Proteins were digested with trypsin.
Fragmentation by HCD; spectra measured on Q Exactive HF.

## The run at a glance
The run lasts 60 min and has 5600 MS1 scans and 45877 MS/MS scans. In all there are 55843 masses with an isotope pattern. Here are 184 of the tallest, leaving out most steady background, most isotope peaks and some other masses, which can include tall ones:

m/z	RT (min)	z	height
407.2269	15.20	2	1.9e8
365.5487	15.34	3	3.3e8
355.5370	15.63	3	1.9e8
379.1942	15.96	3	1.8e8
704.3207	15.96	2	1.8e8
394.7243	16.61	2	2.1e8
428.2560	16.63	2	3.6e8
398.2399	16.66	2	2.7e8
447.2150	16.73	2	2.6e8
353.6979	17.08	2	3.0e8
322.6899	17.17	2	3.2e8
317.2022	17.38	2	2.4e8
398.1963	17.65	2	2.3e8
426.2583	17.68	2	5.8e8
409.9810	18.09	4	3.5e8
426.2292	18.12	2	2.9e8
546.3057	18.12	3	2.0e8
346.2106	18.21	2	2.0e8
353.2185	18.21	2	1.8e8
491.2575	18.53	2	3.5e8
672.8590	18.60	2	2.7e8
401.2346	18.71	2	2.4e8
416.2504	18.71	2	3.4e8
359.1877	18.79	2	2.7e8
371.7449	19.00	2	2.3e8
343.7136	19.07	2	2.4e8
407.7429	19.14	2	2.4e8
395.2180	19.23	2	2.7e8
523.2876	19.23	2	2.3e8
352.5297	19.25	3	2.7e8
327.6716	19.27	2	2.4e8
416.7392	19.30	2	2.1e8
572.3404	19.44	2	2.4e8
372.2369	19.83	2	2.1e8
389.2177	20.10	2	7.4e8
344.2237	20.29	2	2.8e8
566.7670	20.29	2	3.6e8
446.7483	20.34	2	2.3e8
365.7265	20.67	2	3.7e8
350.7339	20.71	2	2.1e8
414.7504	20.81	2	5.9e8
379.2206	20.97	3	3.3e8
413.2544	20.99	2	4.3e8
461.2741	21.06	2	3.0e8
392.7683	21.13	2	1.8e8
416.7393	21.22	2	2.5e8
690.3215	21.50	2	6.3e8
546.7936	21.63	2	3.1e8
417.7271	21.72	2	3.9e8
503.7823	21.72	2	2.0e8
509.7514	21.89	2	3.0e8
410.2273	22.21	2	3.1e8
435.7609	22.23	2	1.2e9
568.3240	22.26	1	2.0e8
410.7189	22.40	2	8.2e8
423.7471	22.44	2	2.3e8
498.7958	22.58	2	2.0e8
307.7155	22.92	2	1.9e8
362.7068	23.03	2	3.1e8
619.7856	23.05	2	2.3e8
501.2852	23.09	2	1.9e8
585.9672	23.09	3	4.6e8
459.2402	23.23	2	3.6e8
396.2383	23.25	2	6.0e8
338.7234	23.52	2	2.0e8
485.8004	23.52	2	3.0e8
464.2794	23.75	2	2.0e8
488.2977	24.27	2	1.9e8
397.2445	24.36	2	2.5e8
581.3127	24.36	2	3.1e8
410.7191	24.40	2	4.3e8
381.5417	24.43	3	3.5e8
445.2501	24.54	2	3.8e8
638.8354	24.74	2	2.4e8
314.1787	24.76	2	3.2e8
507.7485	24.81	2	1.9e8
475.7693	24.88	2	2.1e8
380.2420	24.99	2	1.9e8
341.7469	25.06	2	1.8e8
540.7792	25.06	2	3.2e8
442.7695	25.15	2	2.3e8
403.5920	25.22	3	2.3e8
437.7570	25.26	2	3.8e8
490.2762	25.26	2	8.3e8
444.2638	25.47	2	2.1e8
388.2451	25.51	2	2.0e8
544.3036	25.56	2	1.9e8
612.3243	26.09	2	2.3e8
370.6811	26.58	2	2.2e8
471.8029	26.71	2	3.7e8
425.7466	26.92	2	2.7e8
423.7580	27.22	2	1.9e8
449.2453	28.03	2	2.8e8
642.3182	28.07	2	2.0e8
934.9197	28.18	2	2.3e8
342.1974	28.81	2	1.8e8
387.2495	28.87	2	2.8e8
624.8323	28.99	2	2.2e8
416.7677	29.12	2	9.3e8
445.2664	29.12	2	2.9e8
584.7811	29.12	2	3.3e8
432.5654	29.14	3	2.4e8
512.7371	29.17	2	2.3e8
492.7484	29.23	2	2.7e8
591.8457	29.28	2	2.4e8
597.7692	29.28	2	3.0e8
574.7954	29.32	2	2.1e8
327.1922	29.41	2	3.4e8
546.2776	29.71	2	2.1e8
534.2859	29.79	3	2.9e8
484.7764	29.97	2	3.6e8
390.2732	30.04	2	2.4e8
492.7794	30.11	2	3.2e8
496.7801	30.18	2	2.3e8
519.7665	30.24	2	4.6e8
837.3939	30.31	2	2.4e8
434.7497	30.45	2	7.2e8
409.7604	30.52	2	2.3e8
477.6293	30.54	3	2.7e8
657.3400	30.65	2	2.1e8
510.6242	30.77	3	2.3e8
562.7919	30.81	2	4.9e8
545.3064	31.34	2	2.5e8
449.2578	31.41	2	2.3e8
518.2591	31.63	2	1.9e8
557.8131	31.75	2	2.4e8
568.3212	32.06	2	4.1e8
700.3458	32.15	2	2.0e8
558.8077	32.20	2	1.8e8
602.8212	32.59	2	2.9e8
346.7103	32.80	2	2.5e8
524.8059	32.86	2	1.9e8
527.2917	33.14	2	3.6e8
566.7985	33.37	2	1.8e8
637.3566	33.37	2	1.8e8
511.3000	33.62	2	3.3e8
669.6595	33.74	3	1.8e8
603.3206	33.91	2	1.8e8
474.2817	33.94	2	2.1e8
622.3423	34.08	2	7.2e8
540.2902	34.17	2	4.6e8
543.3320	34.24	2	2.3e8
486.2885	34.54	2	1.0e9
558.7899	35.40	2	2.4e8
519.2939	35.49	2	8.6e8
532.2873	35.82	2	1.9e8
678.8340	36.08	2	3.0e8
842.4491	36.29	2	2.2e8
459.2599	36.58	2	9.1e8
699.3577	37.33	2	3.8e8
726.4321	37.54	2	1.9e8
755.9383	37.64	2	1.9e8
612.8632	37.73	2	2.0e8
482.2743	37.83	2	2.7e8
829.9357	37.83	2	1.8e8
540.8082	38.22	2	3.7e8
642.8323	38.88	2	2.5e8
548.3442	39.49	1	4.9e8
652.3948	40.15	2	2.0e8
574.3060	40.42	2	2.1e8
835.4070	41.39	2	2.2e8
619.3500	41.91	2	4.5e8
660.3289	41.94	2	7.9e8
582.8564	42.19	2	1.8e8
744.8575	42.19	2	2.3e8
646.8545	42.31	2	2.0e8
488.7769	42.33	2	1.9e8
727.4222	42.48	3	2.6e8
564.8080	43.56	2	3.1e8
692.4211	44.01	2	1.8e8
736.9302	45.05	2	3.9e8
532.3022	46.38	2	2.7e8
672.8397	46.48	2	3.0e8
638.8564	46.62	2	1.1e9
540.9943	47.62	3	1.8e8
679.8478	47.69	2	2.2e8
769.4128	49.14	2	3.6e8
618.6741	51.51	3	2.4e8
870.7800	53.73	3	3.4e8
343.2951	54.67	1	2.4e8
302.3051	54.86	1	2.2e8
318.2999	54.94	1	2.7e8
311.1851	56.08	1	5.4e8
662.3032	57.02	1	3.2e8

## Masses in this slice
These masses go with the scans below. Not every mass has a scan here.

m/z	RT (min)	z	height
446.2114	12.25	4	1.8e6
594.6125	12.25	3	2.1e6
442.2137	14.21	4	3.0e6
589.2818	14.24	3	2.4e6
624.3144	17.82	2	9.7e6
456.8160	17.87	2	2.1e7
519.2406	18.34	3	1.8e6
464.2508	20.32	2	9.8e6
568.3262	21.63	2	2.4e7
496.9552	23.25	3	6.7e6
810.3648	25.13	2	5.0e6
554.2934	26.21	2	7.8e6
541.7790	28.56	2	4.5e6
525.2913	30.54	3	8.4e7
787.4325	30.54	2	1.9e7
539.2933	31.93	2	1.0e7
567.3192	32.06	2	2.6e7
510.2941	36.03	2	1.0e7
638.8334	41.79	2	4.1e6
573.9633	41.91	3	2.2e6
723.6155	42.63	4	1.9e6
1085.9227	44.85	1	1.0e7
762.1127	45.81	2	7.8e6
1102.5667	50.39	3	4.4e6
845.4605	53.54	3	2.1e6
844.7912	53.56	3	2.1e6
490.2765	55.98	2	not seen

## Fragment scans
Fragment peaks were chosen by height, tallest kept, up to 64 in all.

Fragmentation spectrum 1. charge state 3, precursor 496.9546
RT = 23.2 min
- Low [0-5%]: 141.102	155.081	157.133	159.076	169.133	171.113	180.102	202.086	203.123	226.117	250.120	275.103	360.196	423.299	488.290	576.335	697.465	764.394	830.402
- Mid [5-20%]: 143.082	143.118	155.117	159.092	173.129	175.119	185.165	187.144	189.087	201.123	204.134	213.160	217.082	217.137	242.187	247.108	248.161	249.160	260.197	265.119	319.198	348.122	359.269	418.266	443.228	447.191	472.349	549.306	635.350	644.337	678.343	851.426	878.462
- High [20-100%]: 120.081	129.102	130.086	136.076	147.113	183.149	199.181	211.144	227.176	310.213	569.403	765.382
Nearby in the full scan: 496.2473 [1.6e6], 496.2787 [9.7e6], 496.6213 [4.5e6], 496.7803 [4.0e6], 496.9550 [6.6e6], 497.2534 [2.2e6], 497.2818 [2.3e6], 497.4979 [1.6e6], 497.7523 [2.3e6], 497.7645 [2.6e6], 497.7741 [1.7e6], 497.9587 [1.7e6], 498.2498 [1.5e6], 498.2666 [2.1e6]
Annotated peaks:
- y1 +K, 147.113
- y2 +I, 260.197
- y3 +V, 359.269
- y4 +I, 472.349
- y5 +P, 569.403
- y7 +GA, 697.465
- y1-H2O, 129.102
- y1-NH3, 130.086
- y2-H2O, 242.187
- b2-H2O, 275.103
- b5-H2O, 644.337
- b7-H2O, 830.402
- a2, 265.119
- int. GAP, 226.117
- int. PIV, 310.213
- int. PIVI, 423.299
- int. KQEG, 443.228
- imm. Y, 136.076
Rank 1: EYIKQEGAPIVIK with an M+1 precursor [almost certain, 99%]

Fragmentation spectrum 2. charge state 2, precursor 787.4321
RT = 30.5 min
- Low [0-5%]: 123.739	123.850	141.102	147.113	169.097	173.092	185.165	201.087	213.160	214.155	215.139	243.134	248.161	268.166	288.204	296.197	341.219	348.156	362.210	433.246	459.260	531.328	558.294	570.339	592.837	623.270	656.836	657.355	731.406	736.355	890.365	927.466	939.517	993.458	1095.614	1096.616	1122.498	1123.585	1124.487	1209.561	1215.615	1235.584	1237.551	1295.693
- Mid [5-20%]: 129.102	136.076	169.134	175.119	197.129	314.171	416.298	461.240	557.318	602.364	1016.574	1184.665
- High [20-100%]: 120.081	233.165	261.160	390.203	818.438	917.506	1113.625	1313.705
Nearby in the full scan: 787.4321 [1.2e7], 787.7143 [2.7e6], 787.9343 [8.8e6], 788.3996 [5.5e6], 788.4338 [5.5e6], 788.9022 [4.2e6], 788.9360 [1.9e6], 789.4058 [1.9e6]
Annotated peaks:
- y1 +R, 175.119
- y2 +L, 288.204
- y3 +K, 416.298
- y4 +D, 531.328
- y5 +A, 602.364
- y6 +E, 731.406
- y7 +S, 818.438
- y8 +V, 917.506
- y8++, 459.260
- y9 +V, 1016.574
- y10 +P, 1113.625
- y10++, 557.318
- y11 +A, 1184.665
- y11++, 592.837
- y12 +E, 1313.705
- b2 +FL, 261.160
- b3 +E, 390.203
- b4 +A, 461.240
- b5 +P, 558.294
- y10-H2O, 1095.614
- y12-H2O, 1295.693
- a2, 233.165
- a3, 362.210
- a4, 433.246
- int. AP-CO, 141.102
- int. AP, 169.097
- int. PV-CO, 169.134
- int. EA-CO, 173.092
- int. PV, 197.129
- int. EA, 201.087
- int. LE-CO, 215.139
- int. LE, 243.134
- int. APV, 268.166
- int. PVV, 296.197
- int. LEA, 314.171
- imm. F, 120.081
Rank 1: FLEAPVVSEADKLR [almost certain, 99%]
Probably co-isolated: IVQLEEQLDMETK (2+, m/z 788.40): y1 147.113, b2 213.160, y2 248.161, b3 341.219, y5 623.270, y6 736.355, y8 993.458, y9 1122.498, y10 1235.584

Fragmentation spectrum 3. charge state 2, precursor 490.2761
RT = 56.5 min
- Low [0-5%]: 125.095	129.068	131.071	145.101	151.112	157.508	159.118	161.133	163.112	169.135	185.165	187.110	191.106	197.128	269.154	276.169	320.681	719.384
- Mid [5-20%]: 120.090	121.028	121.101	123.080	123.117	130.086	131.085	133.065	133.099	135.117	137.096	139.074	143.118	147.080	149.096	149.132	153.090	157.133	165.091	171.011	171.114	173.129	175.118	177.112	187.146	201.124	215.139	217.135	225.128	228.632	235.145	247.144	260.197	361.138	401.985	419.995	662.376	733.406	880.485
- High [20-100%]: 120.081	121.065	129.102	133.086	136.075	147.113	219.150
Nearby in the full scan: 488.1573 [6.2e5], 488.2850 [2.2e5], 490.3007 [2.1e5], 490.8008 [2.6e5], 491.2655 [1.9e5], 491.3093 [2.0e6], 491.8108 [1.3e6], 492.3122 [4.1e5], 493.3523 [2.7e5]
Annotated peaks:
- y1 +K, 147.113
- y2 +I, 260.197
- y6, 662.376
- y7 +A, 733.406
- y8 +F, 880.485
- b2 +VF, 247.144
- y1-H2O, 129.102
- y1-NH3, 130.086
- a2, 219.150
- int. ASDS, 361.138
- imm. F, 120.081
Rank 1: VFASDSIIK [more likely than not, 80%]

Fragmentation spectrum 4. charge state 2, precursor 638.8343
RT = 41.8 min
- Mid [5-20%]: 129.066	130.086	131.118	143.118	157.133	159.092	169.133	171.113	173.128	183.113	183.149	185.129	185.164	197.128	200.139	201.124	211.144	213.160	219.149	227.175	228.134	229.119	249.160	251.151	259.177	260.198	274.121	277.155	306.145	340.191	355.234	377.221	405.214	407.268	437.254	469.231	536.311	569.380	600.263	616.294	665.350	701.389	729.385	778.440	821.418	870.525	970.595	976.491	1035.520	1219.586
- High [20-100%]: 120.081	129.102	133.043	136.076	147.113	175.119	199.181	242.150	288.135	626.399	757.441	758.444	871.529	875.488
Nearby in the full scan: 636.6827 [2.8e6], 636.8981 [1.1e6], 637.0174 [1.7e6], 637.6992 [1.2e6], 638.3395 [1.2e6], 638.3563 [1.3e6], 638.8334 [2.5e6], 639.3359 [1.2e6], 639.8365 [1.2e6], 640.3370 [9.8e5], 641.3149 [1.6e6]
Annotated peaks:
- y1 +K, 147.113
- y2 +L, 260.198
- y3 +F, 407.268
- y4 +E, 536.311
- y5 +E, 665.350
- y6 +L, 778.440
- y7 +P, 875.488
- y8 +C[Carbamidomethyl], 1035.520
- b2 +AG, 129.066
- b3 +L, 242.150
- y1-H2O, 129.102
- y1-NH3, 130.086
- int. PLEE, 469.231
- int. PLEEFL, 729.385
- imm. F, 120.081
- imm. C(cam), 133.043
Rank 1: AGLC[Carbamidomethyl]PLEEFLK [almost certain, 99%]
Probably co-isolated: ASFVIMGPLLAR (2+, m/z 637.87): y1 175.119, b3 306.145, b4 405.214, y5 569.380, y6 626.399, y7 757.441, y8 870.525

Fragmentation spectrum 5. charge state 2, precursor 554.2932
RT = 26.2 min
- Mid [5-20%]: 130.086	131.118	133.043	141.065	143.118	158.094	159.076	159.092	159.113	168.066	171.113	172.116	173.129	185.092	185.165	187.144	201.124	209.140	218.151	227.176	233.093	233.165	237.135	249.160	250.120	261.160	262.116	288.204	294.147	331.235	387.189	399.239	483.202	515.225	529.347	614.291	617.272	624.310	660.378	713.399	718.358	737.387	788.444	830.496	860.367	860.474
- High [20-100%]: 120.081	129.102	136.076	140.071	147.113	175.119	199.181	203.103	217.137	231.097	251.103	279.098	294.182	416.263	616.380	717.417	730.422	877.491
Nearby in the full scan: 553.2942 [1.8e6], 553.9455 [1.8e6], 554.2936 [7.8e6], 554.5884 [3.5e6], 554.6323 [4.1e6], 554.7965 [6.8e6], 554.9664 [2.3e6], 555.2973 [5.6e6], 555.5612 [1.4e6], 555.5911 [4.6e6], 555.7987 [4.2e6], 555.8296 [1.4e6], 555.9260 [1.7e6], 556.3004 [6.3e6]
Annotated peaks:
- y1 +R, 175.119
- y2 +L, 288.204
- y3 +Q, 416.263
- y4 +I, 529.347
- y5 +S, 616.380
- y6 +N, 730.422
- y7 +F, 877.491
- b2 +TE, 231.097
- y1-NH3, 158.094
- y3-NH3, 399.239
- y6-NH3, 713.399
- a2, 203.103
- int. SI-CO, 173.129
- int. SI, 201.124
- imm. F, 120.081
Rank 1: TEFNSIQLR [almost certain, 99%]

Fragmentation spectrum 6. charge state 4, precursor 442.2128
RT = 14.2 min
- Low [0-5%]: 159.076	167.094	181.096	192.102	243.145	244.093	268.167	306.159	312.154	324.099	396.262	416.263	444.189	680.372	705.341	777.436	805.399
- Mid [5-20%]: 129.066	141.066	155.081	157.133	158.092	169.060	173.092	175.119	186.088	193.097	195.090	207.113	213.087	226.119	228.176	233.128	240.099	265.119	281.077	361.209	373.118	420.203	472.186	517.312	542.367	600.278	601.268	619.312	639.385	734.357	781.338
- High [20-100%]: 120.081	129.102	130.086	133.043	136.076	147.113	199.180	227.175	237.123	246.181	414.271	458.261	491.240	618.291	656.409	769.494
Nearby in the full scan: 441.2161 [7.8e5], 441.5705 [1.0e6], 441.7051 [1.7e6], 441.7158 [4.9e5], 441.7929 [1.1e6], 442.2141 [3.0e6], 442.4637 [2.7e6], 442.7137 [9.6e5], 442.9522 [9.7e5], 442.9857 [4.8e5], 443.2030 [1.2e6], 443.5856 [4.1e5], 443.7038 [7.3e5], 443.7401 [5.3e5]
Annotated peaks:
- y1 +R, 175.119
- y2 +M, 306.159
- y3 +N, 420.203
- y4 +A, 491.240
- y5+++ +K, 207.113
- y6 +D, 734.357
- y7 +A, 805.399
- b2 +NA, 186.088
- b2-NH3, 169.060
- a2, 158.092
- imm. F, 120.081
Rank 1: NAEQFKDQADKANMR [highly likely, 90%]
Probably co-isolated: ILNKPGLK (2+, m/z 441.79): y1 147.113, b2 227.175, y4 414.271, y5 542.367, y6 656.409, y7 769.494

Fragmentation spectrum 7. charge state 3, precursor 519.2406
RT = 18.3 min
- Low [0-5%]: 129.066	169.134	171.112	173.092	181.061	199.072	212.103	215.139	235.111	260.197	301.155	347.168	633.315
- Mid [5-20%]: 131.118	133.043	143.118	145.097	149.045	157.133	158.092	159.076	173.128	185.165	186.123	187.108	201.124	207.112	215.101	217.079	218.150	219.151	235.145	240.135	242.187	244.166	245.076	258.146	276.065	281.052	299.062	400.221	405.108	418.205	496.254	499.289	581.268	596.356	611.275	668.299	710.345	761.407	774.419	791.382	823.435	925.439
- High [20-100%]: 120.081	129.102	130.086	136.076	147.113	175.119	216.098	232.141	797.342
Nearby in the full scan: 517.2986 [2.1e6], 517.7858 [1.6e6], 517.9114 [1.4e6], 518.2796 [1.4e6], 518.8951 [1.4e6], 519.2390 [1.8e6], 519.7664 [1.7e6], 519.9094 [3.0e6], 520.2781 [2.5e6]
Annotated peaks:
- y1 +R, 175.119
- y2 +G, 232.141
- y3 +N[Deamidated], 347.168
- y4 +A, 418.205
- y5 +Y, 581.268
- y6 +S, 668.299
- y7 +E, 797.342
- y8 +K, 925.439
- y1-NH3, 158.092
- int. C[Carbamidomethyl]DE, 405.108
- imm. C(cam), 133.043
- imm. Y, 136.076
Rank 1: IC[Carbamidomethyl]DELKESYAN[Deamidated]GR [almost certain, 99%]

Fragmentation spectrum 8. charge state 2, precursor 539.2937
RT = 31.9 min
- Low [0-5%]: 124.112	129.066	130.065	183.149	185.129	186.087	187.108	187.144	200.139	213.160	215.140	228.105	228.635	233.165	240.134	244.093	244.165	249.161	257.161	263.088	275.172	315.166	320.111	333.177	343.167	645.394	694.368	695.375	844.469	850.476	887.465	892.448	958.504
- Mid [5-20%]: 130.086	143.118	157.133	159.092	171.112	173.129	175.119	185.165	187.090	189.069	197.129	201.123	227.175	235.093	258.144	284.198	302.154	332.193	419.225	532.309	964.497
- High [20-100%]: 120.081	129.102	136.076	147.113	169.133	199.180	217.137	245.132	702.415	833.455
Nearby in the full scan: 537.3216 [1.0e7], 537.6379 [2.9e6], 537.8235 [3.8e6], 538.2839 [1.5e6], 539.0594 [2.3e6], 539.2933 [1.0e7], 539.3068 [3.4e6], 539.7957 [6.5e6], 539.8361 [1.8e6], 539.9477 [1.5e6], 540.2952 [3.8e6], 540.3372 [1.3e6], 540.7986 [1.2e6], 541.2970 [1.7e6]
Annotated peaks:
- y1 +K, 147.113
- y2 +Q, 275.172
- y3 +G, 332.193
- y4 +S, 419.225
- y5 +L, 532.309
- y6 +I, 645.394
- y7 +G, 702.415
- y8 +M, 833.455
- y9 +M, 964.497
- b2 +LM, 245.132
- y1-H2O, 129.102
- y1-NH3, 130.086
- y2-H2O, 257.161
- y2-NH3, 258.144
- y3-NH3, 315.166
- a2, 217.137
- int. GIL, 284.198
- int. MGI, 302.154
- int. MMG, 320.111
Rank 1: LMMGILSGQK [almost certain, 99%]

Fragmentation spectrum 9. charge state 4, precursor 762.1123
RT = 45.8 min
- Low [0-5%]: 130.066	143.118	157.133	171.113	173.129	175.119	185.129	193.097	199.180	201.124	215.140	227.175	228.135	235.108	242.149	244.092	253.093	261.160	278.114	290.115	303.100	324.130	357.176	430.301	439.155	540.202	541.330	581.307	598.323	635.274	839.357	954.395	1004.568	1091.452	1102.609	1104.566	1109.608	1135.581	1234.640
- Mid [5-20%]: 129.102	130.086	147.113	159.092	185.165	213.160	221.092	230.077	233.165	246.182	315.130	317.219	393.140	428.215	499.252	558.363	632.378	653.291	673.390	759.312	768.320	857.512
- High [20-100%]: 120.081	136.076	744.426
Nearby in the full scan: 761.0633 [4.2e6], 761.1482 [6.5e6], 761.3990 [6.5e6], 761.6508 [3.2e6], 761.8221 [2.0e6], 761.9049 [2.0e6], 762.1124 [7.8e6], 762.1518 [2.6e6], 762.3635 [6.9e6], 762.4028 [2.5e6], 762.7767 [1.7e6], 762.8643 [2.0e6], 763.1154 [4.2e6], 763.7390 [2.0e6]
Annotated peaks:
- y1 +K, 147.113
- y2 +V, 246.182
- y3 +A, 317.219
- y4 +L, 430.301
- y5 +Q, 558.363
- y6 +D, 673.390
- y7 +A, 744.426
- y8 +L, 857.512
- y9 +F, 1004.568
- b3 +GEH, 324.130
- b4 +D, 439.155
- b5 +T, 540.202
- b6 +I, 653.291
- b7 +W, 839.357
- b8 +D, 954.395
- b9 +H, 1091.452
- b13++, 768.320
- y1-H2O, 129.102
- y1-NH3, 130.086
- y5-NH3, 541.330
- b6-H2O, 635.274
- b13-H2O++, 759.312
- int. AV-CO, 143.118
- int. LA-CO, 157.133
- int. AV, 171.113
- int. LA, 185.129
- int. YG-CO, 193.097
- int. TI, 215.140
- int. YG, 221.092
- int. GGD, 230.077
- int. FL-CO, 233.165
- int. QL, 242.149
- int. DQ, 244.092
- int. HD, 253.093
- int. FL, 261.160
- int. YGG, 278.114
- int. ADQ, 315.130
- int. DQL, 357.176
- int. YGGD, 393.140
- int. LADQ, 428.215
- imm. F, 120.081
- imm. Y, 136.076
- imm. W, 159.092
Rank 1: GEHDTIWDHIDDTIYGGDFLADQLAVK with an M+1 precursor [almost certain, 99%]

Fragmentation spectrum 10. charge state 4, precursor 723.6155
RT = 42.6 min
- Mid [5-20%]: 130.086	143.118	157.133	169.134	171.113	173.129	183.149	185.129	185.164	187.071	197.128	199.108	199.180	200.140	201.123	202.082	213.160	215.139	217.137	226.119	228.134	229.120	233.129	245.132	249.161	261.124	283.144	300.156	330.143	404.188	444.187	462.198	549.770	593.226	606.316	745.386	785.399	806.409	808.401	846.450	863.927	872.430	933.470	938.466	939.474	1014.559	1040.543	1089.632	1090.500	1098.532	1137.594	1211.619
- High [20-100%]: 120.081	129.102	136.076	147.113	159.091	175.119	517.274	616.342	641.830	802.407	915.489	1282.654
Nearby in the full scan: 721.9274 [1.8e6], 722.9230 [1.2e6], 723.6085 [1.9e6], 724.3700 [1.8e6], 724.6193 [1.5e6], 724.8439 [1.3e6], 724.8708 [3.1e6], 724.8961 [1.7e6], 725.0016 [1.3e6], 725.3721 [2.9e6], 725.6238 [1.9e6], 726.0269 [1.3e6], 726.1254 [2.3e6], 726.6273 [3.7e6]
Annotated peaks:
- y1 +R, 175.119
- y3 +ND, 404.188
- y4 +L, 517.274
- y5 +V, 616.342
- y6 +E, 745.386
- y7 +G, 802.407
- y8 +L, 915.489
- y9 +V, 1014.559
- b7, 846.450
- b9 +HD, 1098.532
- b9++, 549.770
- b10 +I, 1211.619
- b10++, 606.316
- b11 +A, 1282.654
- b11++, 641.830
- b15++, 872.430
- b2-NH3++, 120.081
- b14-H2O++, 806.409
- int. LG-CO, 143.118
- int. IA-CO, 157.133
- int. LG, 171.113
- int. IA, 185.129
- int. VL-CO, 185.164
- int. GE, 187.071
- int. TI-H2O, 197.128
- int. LN-CO, 200.140
- int. DI-CO, 201.123
- int. SN, 202.082
- int. VL, 213.160
- int. TI, 215.139
- int. LN, 228.134
- int. DI, 229.120
- int. PY-CO, 233.129
- int. PY, 261.124
- int. DIA, 300.156
- int. PYSN, 462.198
- imm. Y, 136.076
Rank 1: RVNTIFDHDIAPYSNMVLGEVLNDR with an M+3 precursor [almost certain, 99%]

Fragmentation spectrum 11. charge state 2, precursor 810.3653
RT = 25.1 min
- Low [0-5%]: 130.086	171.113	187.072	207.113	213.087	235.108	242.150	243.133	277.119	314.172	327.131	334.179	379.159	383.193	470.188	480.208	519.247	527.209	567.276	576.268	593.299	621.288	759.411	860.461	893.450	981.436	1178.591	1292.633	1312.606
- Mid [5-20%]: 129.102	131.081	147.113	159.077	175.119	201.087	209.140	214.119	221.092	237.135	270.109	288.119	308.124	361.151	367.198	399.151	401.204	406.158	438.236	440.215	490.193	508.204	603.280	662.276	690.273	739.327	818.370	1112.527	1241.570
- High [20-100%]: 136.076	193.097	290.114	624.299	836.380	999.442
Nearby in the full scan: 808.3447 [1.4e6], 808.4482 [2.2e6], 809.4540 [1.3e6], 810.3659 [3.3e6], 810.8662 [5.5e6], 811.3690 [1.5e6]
Annotated peaks:
- y1 +K, 147.113
- y3 +GY, 367.198
- y4 +A, 438.236
- y5 +E, 567.276
- y6 +G, 624.299
- y7 +D, 739.327
- y8 +P, 836.380
- y9 +Y, 999.442
- y10 +L, 1112.527
- y11 +E, 1241.570
- y12 +A, 1312.606
- b2 +GY, 221.092
- b3 +S, 308.124
- b4 +A, 379.159
- b5 +E, 508.204
- b6 +L, 621.288
- y1-H2O, 129.102
- y1-NH3, 130.086
- y8-H2O, 818.370
- y9-H2O, 981.436
- b3-H2O, 290.114
- b4-H2O, 361.151
- b5-H2O, 490.193
- b6-H2O, 603.280
- a2, 193.097
- a5, 480.208
- int. SA-CO, 131.081
- int. SA, 159.077
- int. GE, 187.072
- int. AE, 201.087
- int. PD, 213.087
- int. EL, 243.133
- int. PDG, 270.109
- int. SAE, 288.119
- int. AEL, 314.172
- int. PDGE, 399.151
- int. SAEL, 401.204
- int. PDGEA, 470.188
- int. PDGEAG, 527.209
- imm. Y, 136.076
Rank 1: GYSAELYPDGEAGYK [almost certain, 99%]

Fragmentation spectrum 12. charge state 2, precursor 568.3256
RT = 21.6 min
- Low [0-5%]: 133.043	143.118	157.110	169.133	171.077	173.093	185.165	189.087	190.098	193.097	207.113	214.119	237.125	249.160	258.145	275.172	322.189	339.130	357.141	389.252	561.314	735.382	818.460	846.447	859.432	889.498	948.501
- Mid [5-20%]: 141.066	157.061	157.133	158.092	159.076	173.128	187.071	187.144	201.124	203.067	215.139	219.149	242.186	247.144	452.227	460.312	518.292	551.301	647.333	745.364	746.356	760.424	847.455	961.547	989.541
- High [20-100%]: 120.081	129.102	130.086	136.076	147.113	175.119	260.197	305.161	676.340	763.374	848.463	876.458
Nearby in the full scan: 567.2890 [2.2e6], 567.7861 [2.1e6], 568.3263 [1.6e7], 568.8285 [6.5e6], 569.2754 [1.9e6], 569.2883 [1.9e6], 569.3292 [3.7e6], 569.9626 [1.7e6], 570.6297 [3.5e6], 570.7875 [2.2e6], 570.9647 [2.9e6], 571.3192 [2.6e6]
Annotated peaks:
- y1 +K, 147.113
- y2 +I, 260.197
- y4 +SI, 460.312
- b5, 561.314
- b6 +D, 676.340
- b7 +S, 763.374
- b8 +I, 876.458
- b9 +I, 989.541
- y1-H2O, 129.102
- y1-NH3, 130.086
- y2-H2O, 242.186
- b7-H2O, 745.364
- b8-NH3, 859.432
- a7, 735.382
- a8, 848.463
- a9, 961.547
- int. AS-H2O, 141.066
- int. AS, 159.076
- int. SI-CO, 173.128
- int. SI, 201.124
- int. SD, 203.067
- int. VF-CO, 219.149
- int. VF, 247.144
- imm. F, 120.081
Rank 1: RVFASDSIIK [highly likely, 95%]

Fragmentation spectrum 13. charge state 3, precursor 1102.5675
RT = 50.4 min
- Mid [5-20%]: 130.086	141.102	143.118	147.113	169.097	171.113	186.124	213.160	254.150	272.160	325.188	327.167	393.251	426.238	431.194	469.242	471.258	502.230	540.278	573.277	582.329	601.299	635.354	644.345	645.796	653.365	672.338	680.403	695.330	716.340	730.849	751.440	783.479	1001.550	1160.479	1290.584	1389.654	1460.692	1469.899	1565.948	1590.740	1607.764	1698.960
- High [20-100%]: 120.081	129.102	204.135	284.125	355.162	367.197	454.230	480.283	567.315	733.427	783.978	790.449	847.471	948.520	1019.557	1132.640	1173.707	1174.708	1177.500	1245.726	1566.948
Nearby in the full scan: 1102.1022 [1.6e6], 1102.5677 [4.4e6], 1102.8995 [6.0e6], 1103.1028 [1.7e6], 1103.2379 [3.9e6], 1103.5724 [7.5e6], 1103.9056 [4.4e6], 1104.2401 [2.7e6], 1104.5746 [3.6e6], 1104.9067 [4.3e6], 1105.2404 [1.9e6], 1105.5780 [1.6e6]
Annotated peaks:
- y1 +K, 147.113
- y2 +G, 204.135
- y3 +Y, 367.197
- y4 +I, 480.283
- y7 +PGV, 733.427
- y8 +G, 790.449
- y9 +G, 847.471
- y10 +T, 948.520
- y11 +A, 1019.557
- y12 +L, 1132.640
- y13 +I, 1245.726
- y18, 1698.960
- b2 +GI, 171.113
- b3 +T, 272.160
- b5 +AQ, 471.258
- b7 +NM, 716.340
- b11, 1177.500
- b12 +I, 1290.584
- b13 +V, 1389.654
- b14 +A, 1460.692
- b15 +F, 1607.764
- y1-H2O, 129.102
- y1-NH3, 130.086
- y2-H2O, 186.124
- y11-H2O, 1001.550
- b3-H2O, 254.150
- b4-H2O, 325.188
- b5-NH3, 454.230
- b11-NH3, 1160.479
- b15-NH3, 1590.740
- a2, 143.118
- int. PA-CO, 141.102
- int. PA, 169.097
- int. IV, 213.160
- int. PAD, 284.125
- int. PADA, 355.162
- int. FPAD, 431.194
- int. PADAVI, 567.315
- imm. F, 120.081
Rank 1: GITAQNMNSMEIVAFPADAVILATGGPGVIYGK [almost certain, 99%]

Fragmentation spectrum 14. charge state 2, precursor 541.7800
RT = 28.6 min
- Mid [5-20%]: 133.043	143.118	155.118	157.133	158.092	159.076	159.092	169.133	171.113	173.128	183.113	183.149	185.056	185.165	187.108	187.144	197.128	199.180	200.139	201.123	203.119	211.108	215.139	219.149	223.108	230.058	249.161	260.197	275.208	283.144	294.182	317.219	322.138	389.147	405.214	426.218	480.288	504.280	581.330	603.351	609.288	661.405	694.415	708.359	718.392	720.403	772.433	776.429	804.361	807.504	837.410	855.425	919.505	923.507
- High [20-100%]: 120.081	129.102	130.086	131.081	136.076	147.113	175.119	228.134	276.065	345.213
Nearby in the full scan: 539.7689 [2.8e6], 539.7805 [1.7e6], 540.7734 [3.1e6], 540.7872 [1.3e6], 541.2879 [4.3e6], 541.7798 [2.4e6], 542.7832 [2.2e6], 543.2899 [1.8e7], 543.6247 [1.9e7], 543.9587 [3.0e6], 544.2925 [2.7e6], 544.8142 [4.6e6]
Annotated peaks:
- y1 +K, 147.113
- y2 +I, 260.197
- y3 +G, 317.219
- y5 +TY, 581.330
- y6 +I, 694.415
- y7 +L, 807.504
- b2 +C[Carbamidomethyl]D, 276.065
- b3 +L, 389.147
- y1-H2O, 129.102
- y1-NH3, 130.086
- a1, 133.043
- int. TYG, 322.138
- imm. Y, 136.076
Rank 1: C[Carbamidomethyl]DLITYGIK [almost certain, 99%]

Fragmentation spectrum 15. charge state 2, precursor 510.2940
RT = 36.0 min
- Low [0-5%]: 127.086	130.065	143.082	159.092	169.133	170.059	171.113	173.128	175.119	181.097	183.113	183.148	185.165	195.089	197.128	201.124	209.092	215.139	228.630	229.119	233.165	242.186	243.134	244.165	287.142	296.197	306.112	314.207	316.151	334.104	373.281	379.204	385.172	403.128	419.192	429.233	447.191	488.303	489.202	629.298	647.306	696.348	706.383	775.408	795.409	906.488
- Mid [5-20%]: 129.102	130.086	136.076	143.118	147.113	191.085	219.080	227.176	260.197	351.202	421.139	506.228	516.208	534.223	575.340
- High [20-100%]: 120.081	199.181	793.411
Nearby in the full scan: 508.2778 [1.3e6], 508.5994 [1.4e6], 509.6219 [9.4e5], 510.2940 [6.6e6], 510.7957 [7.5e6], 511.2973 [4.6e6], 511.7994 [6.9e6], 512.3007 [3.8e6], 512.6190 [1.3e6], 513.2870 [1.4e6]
Annotated peaks:
- y1 +K, 147.113
- y2 +I, 260.197
- y3 +L, 373.281
- y4 +D, 488.303
- y6 +M[Oxidation]A, 706.383
- y7 +S, 793.411
- y8 +I, 906.488
- b2 +LI, 227.176
- b3 +S, 314.207
- b6 +M[Oxidation]AD, 647.306
- y1-H2O, 129.102
- y1-NH3, 130.086
- y2-H2O, 242.186
- y7-H2O, 775.408
- b3-H2O, 296.197
- b6-H2O, 629.298
- a2, 199.181
- int. IS-CO, 173.128
- int. IS-H2O, 183.113
- int. M[Oxidation]A-CO, 191.085
- int. IS, 201.124
- int. M[Oxidation]A, 219.080
- int. DL, 229.119
- int. SM[Oxidation]A, 306.112
- int. M[Oxidation]AD, 334.104
- int. SM[Oxidation]AD, 421.139
- int. M[Oxidation]ADL, 447.191
Rank 1: LISM[Oxidation]ADLIK [almost certain, 99%]

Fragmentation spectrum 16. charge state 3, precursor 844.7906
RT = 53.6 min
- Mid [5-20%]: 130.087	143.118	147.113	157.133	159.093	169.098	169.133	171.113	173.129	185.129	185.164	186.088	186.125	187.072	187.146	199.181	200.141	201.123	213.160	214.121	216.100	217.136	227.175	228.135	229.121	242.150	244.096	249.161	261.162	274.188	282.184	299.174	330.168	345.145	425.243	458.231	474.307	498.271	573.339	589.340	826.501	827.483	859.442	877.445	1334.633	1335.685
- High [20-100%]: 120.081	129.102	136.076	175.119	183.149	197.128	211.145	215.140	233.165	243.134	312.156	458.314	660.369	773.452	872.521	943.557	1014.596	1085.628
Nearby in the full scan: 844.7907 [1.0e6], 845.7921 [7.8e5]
Annotated peaks:
- y1 +R, 175.119
- y2 +V, 274.188
- y4 +SI, 474.307
- y5 +D, 589.340
- y6 +A, 660.369
- y7 +I, 773.452
- y8 +V, 872.521
- y9 +A, 943.557
- y10 +A, 1014.596
- y11 +A, 1085.628
- b2 +EI, 243.134
- b3 +S, 330.168
- b13, 1334.633
- b3-H2O, 312.156
- b4-H2O, 425.243
- a2, 215.140
- int. IG-CO, 143.118
- int. LA-CO, 157.133
- int. IG, 171.113
- int. IS-CO, 173.129
- int. LA, 185.129
- int. VL-CO, 185.164
- int. GE, 187.072
- int. IS, 201.123
- int. VL, 213.160
- int. AAA, 214.121
- int. TGG, 216.100
- int. AAV, 242.150
- int. GGE, 244.096
- imm. Y, 136.076
Rank 1: EISIGDYVLTGGELAAAVIADSIVR [almost certain, 99%]

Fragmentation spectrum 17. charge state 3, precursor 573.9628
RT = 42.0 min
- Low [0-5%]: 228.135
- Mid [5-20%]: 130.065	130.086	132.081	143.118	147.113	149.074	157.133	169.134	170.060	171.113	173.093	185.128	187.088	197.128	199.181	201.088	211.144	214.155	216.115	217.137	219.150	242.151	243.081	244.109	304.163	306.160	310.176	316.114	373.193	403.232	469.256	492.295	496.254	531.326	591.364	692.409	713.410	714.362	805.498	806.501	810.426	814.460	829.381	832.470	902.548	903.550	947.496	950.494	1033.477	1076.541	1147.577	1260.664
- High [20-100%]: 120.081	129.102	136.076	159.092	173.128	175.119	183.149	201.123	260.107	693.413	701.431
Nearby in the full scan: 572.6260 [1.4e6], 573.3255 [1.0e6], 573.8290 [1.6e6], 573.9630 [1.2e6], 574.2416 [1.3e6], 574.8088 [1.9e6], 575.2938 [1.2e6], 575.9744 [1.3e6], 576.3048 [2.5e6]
Annotated peaks:
- y1 +R, 175.119
- y2 +E, 304.163
- y3 +V, 403.232
- y4 +K, 531.326
- y6 +GI, 701.431
- y7 +M, 832.470
- y8 +D, 947.496
- y9 +E, 1076.541
- y10 +A, 1147.577
- y11 +L, 1260.664
- b2 +SL, 201.123
- y7-H2O, 814.460
- a2, 173.128
- int. AED, 316.114
- int. LMQ, 373.193
Rank 1: SLMQLAEDMGIKVER [almost certain, 99%]

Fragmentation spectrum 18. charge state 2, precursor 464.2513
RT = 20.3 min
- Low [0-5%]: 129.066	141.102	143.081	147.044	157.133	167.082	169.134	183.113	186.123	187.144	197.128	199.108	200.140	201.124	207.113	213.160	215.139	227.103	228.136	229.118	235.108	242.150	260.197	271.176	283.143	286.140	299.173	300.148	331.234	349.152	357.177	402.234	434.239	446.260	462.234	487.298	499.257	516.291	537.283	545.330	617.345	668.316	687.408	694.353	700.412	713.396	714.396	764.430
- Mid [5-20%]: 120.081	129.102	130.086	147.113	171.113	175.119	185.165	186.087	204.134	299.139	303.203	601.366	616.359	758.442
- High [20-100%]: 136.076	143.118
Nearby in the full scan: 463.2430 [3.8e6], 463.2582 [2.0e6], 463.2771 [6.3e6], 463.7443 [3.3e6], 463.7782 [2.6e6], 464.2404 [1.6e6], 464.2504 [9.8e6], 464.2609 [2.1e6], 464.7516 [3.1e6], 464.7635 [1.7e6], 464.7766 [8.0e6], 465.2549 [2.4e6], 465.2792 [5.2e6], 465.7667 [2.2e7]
Annotated peaks:
- y1 +K, 147.113
- y2 +G, 204.134
- y3 +V, 303.203
- y6 +ANI, 601.366
- y7 +Y, 764.430
- y1-H2O, 129.102
- y1-NH3, 130.086
- y2-H2O, 186.123
- a2, 299.139
- int. IV-CO, 185.165
- int. AN, 186.087
- int. NI-CO, 200.140
- int. YA-CO, 207.113
- int. IV, 213.160
- int. NI, 228.136
- int. YA, 235.108
- int. ANI, 299.173
- int. YAN, 349.152
- int. YANI, 462.234
- imm. Y, 136.076
Rank 1: YYANIVGK [almost certain, 99%]

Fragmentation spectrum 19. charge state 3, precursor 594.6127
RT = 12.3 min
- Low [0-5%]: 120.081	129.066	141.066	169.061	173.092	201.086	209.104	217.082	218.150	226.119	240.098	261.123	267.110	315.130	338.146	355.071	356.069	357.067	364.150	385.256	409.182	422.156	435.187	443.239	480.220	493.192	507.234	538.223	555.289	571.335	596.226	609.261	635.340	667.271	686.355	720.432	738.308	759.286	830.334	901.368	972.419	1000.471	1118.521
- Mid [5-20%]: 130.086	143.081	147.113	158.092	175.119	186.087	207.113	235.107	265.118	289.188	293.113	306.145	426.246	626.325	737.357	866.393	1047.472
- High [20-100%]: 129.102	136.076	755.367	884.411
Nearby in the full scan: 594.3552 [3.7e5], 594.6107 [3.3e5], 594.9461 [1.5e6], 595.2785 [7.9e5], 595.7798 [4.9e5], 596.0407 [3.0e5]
Against scan 6, the neutral mass is about 15.99 Da heavier. The peaks in common include scan 6's b2 and y1. Shifted by that mass: that scan's y4 to 507.234.
Annotated peaks:
- y1 +R, 175.119
- y4 +ANM[Oxidation], 507.234
- b2 +NA, 186.087
- b3 +E, 315.130
- y4-CH4SO, 443.239
- y6-CH4SO, 686.355
- b2-NH3, 169.061
- a2, 158.092
- imm. F, 120.081
Rank 1: NAEQFKDQADKANM[Oxidation]R [highly likely, 90%]

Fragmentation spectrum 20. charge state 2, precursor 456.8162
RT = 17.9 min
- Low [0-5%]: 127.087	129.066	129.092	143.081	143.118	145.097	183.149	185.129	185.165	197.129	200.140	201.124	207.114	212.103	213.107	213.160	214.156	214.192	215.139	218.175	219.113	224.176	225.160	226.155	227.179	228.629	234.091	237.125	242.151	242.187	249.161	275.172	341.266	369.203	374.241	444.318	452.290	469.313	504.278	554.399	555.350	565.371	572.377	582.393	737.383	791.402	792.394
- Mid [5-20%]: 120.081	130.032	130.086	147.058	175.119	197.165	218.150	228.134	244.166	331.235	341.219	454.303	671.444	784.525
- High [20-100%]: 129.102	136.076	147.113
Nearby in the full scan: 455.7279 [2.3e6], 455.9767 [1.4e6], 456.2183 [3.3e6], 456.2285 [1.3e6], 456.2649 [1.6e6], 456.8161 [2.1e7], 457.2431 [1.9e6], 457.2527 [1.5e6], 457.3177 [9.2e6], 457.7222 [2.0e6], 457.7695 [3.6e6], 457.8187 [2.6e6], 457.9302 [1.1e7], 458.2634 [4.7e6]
Annotated peaks:
- y1 +K, 147.113
- y2 +A, 218.150
- y3 +I, 331.235
- y4 +I, 444.318
- y5 +Q, 572.377
- y6 +V, 671.444
- y7 +I, 784.525
- b2 +KI, 242.187
- b4 +VQ, 469.313
- b5 +I, 582.393
- y1-H2O, 129.102
- y1-NH3, 130.086
- y2-H2O, 200.140
- y2-NH3, 201.124
- y5-NH3, 555.350
- b2-H2O, 224.176
- b2-NH3, 225.160
- b4-NH3, 452.290
- b4-H2O++, 226.155
- b5-NH3, 565.371
- a2, 214.192
- a5, 554.399
- int. IVQ, 341.219
- int. IVQI, 454.303
Rank 1: KIVQIIAK [almost certain, 99%]

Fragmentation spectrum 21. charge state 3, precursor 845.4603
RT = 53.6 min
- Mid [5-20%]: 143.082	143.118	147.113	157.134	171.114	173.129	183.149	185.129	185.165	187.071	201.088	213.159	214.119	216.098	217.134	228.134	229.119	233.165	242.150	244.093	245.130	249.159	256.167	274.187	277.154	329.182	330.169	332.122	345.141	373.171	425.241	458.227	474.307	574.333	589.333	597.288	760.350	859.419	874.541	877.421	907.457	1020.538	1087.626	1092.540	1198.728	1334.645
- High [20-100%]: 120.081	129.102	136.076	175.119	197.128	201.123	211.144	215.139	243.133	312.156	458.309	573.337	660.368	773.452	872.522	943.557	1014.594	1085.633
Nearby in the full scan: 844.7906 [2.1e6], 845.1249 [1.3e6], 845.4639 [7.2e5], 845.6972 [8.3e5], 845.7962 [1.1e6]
Annotated peaks:
- y1 +R, 175.119
- y2 +V, 274.187
- y4 +SI, 474.307
- y5 +D, 589.333
- y6 +A, 660.368
- y7 +I, 773.452
- y8 +V, 872.522
- y9 +A, 943.557
- y10 +A, 1014.594
- y11 +A, 1085.633
- y12 +L, 1198.728
- b2 +EI, 243.133
- b3 +S, 330.169
- b13, 1334.645
- b3-H2O, 312.156
- b4-H2O, 425.241
- b6-H2O, 597.288
- b7-H2O, 760.350
- b8-H2O, 859.419
- a2, 215.139
- int. AA, 143.082
- int. IG-CO, 143.118
- int. LA-CO, 157.134
- int. IG, 171.114
- int. IS-CO, 173.129
- int. LA, 185.129
- int. VL-CO, 185.165
- int. GE, 187.071
- int. IS, 201.123
- int. VL, 213.159
- int. AAA, 214.119
- int. TGG, 216.098
- int. AAV, 242.150
- int. GGE, 244.093
- int. LAA, 256.167
- int. LTGG, 329.182
- int. TGGE, 345.141
- int. SIGD, 373.171
- imm. Y, 136.076
Rank 1: EISIGDYVLTGGELAAAVIADSIVR with an M+2 precursor [almost certain, 99%]

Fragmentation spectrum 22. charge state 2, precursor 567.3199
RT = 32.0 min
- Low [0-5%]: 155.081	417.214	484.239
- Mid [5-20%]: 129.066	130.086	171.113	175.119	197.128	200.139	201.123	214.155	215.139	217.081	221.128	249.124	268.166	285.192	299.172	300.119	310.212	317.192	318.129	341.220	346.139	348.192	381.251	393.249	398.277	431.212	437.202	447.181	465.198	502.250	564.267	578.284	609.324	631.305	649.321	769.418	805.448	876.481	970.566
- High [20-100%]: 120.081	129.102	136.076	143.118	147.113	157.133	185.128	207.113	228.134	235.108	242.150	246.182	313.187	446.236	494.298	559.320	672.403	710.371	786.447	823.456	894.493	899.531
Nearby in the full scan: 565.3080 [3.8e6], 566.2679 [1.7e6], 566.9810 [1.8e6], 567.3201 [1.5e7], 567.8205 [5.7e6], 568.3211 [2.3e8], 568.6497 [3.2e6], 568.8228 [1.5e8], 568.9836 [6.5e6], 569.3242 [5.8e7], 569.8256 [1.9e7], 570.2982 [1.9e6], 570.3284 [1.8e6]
Annotated peaks:
- y1 +R, 175.119
- y3 +AA, 317.192
- y4 +E, 446.236
- y5 +I, 559.320
- y6 +L, 672.403
- y7 +N, 786.447
- y8 +I, 899.531
- y9 +A, 970.566
- b2 +YA, 235.108
- b3 +I, 348.192
- y7-NH3, 769.418
- a2, 207.113
- int. AIN, 299.172
- int. INL, 341.220
- imm. Y, 136.076
Rank 1: YAINLIEAAR [almost certain, 99%]

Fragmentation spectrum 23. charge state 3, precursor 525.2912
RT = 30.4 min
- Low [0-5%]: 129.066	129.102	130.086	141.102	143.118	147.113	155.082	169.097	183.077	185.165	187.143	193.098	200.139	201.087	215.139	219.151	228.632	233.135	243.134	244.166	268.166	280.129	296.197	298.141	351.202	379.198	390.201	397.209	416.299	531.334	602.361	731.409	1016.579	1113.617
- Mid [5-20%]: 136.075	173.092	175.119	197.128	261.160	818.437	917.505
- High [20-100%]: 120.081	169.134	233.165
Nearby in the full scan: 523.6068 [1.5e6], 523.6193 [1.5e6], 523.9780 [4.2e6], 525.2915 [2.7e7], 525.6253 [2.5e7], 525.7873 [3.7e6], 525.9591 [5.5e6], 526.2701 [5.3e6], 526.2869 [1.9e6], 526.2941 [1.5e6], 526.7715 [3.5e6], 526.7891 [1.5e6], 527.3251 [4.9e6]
Same neutral mass as scan 2, at another charge and at about the same time. The peaks in common include scan 2's y3, y4, y5, y6, y7, y8, y9 and y10.
Annotated peaks:
- y1 +R, 175.119
- y3 +KL, 416.299
- y4 +D, 531.334
- y5 +A, 602.361
- y6 +E, 731.409
- y7 +S, 818.437
- y8 +V, 917.505
- y9 +V, 1016.579
- y10 +P, 1113.617
- b2 +FL, 261.160
- b3 +E, 390.201
- y3-NH3++, 200.139
- a2, 233.165
- int. AP-CO, 141.102
- int. AP, 169.097
- int. PV-CO, 169.134
- int. EA-CO, 173.092
- int. EA-H2O, 183.077
- int. PV, 197.128
- int. EA, 201.087
- int. LE-CO, 215.139
- int. LE, 243.134
- int. APV, 268.166
- int. EAP-H2O, 280.129
- int. PVV, 296.197
- int. EAP, 298.141
- int. EAPV, 397.209
- imm. F, 120.081
Rank 1: FLEAPVVSEADKLR [almost certain, 99%]

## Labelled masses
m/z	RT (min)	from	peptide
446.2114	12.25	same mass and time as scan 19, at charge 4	NAEQFKDQADKANM[Oxidation]R
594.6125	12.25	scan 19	NAEQFKDQADKANM[Oxidation]R
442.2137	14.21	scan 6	NAEQFKDQADKANMR
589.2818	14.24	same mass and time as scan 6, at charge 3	NAEQFKDQADKANMR
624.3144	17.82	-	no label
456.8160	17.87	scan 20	KIVQIIAK
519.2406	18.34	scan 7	IC[Carbamidomethyl]DELKESYAN[Deamidated]GR
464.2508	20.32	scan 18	YYANIVGK
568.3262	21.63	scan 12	RVFASDSIIK
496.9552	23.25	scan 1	EYIKQEGAPIVIK with an M+1 precursor
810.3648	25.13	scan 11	GYSAELYPDGEAGYK
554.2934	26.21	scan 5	TEFNSIQLR
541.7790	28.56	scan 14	C[Carbamidomethyl]DLITYGIK
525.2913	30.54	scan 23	FLEAPVVSEADKLR
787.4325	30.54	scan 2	FLEAPVVSEADKLR
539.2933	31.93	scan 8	LMMGILSGQK
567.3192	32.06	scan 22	YAINLIEAAR
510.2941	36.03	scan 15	LISM[Oxidation]ADLIK
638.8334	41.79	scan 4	AGLC[Carbamidomethyl]PLEEFLK
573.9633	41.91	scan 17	SLMQLAEDMGIKVER
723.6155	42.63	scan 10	RVNTIFDHDIAPYSNMVLGEVLNDR with an M+3 precursor
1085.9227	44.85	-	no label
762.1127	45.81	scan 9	GEHDTIWDHIDDTIYGGDFLADQLAVK with an M+1 precursor
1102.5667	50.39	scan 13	GITAQNMNSMEIVAFPADAVILATGGPGVIYGK
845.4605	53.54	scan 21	EISIGDYVLTGGELAAAVIADSIVR with an M+2 precursor
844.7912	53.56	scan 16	EISIGDYVLTGGELAAAVIADSIVR
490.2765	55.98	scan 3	VFASDSIIK (uncertain)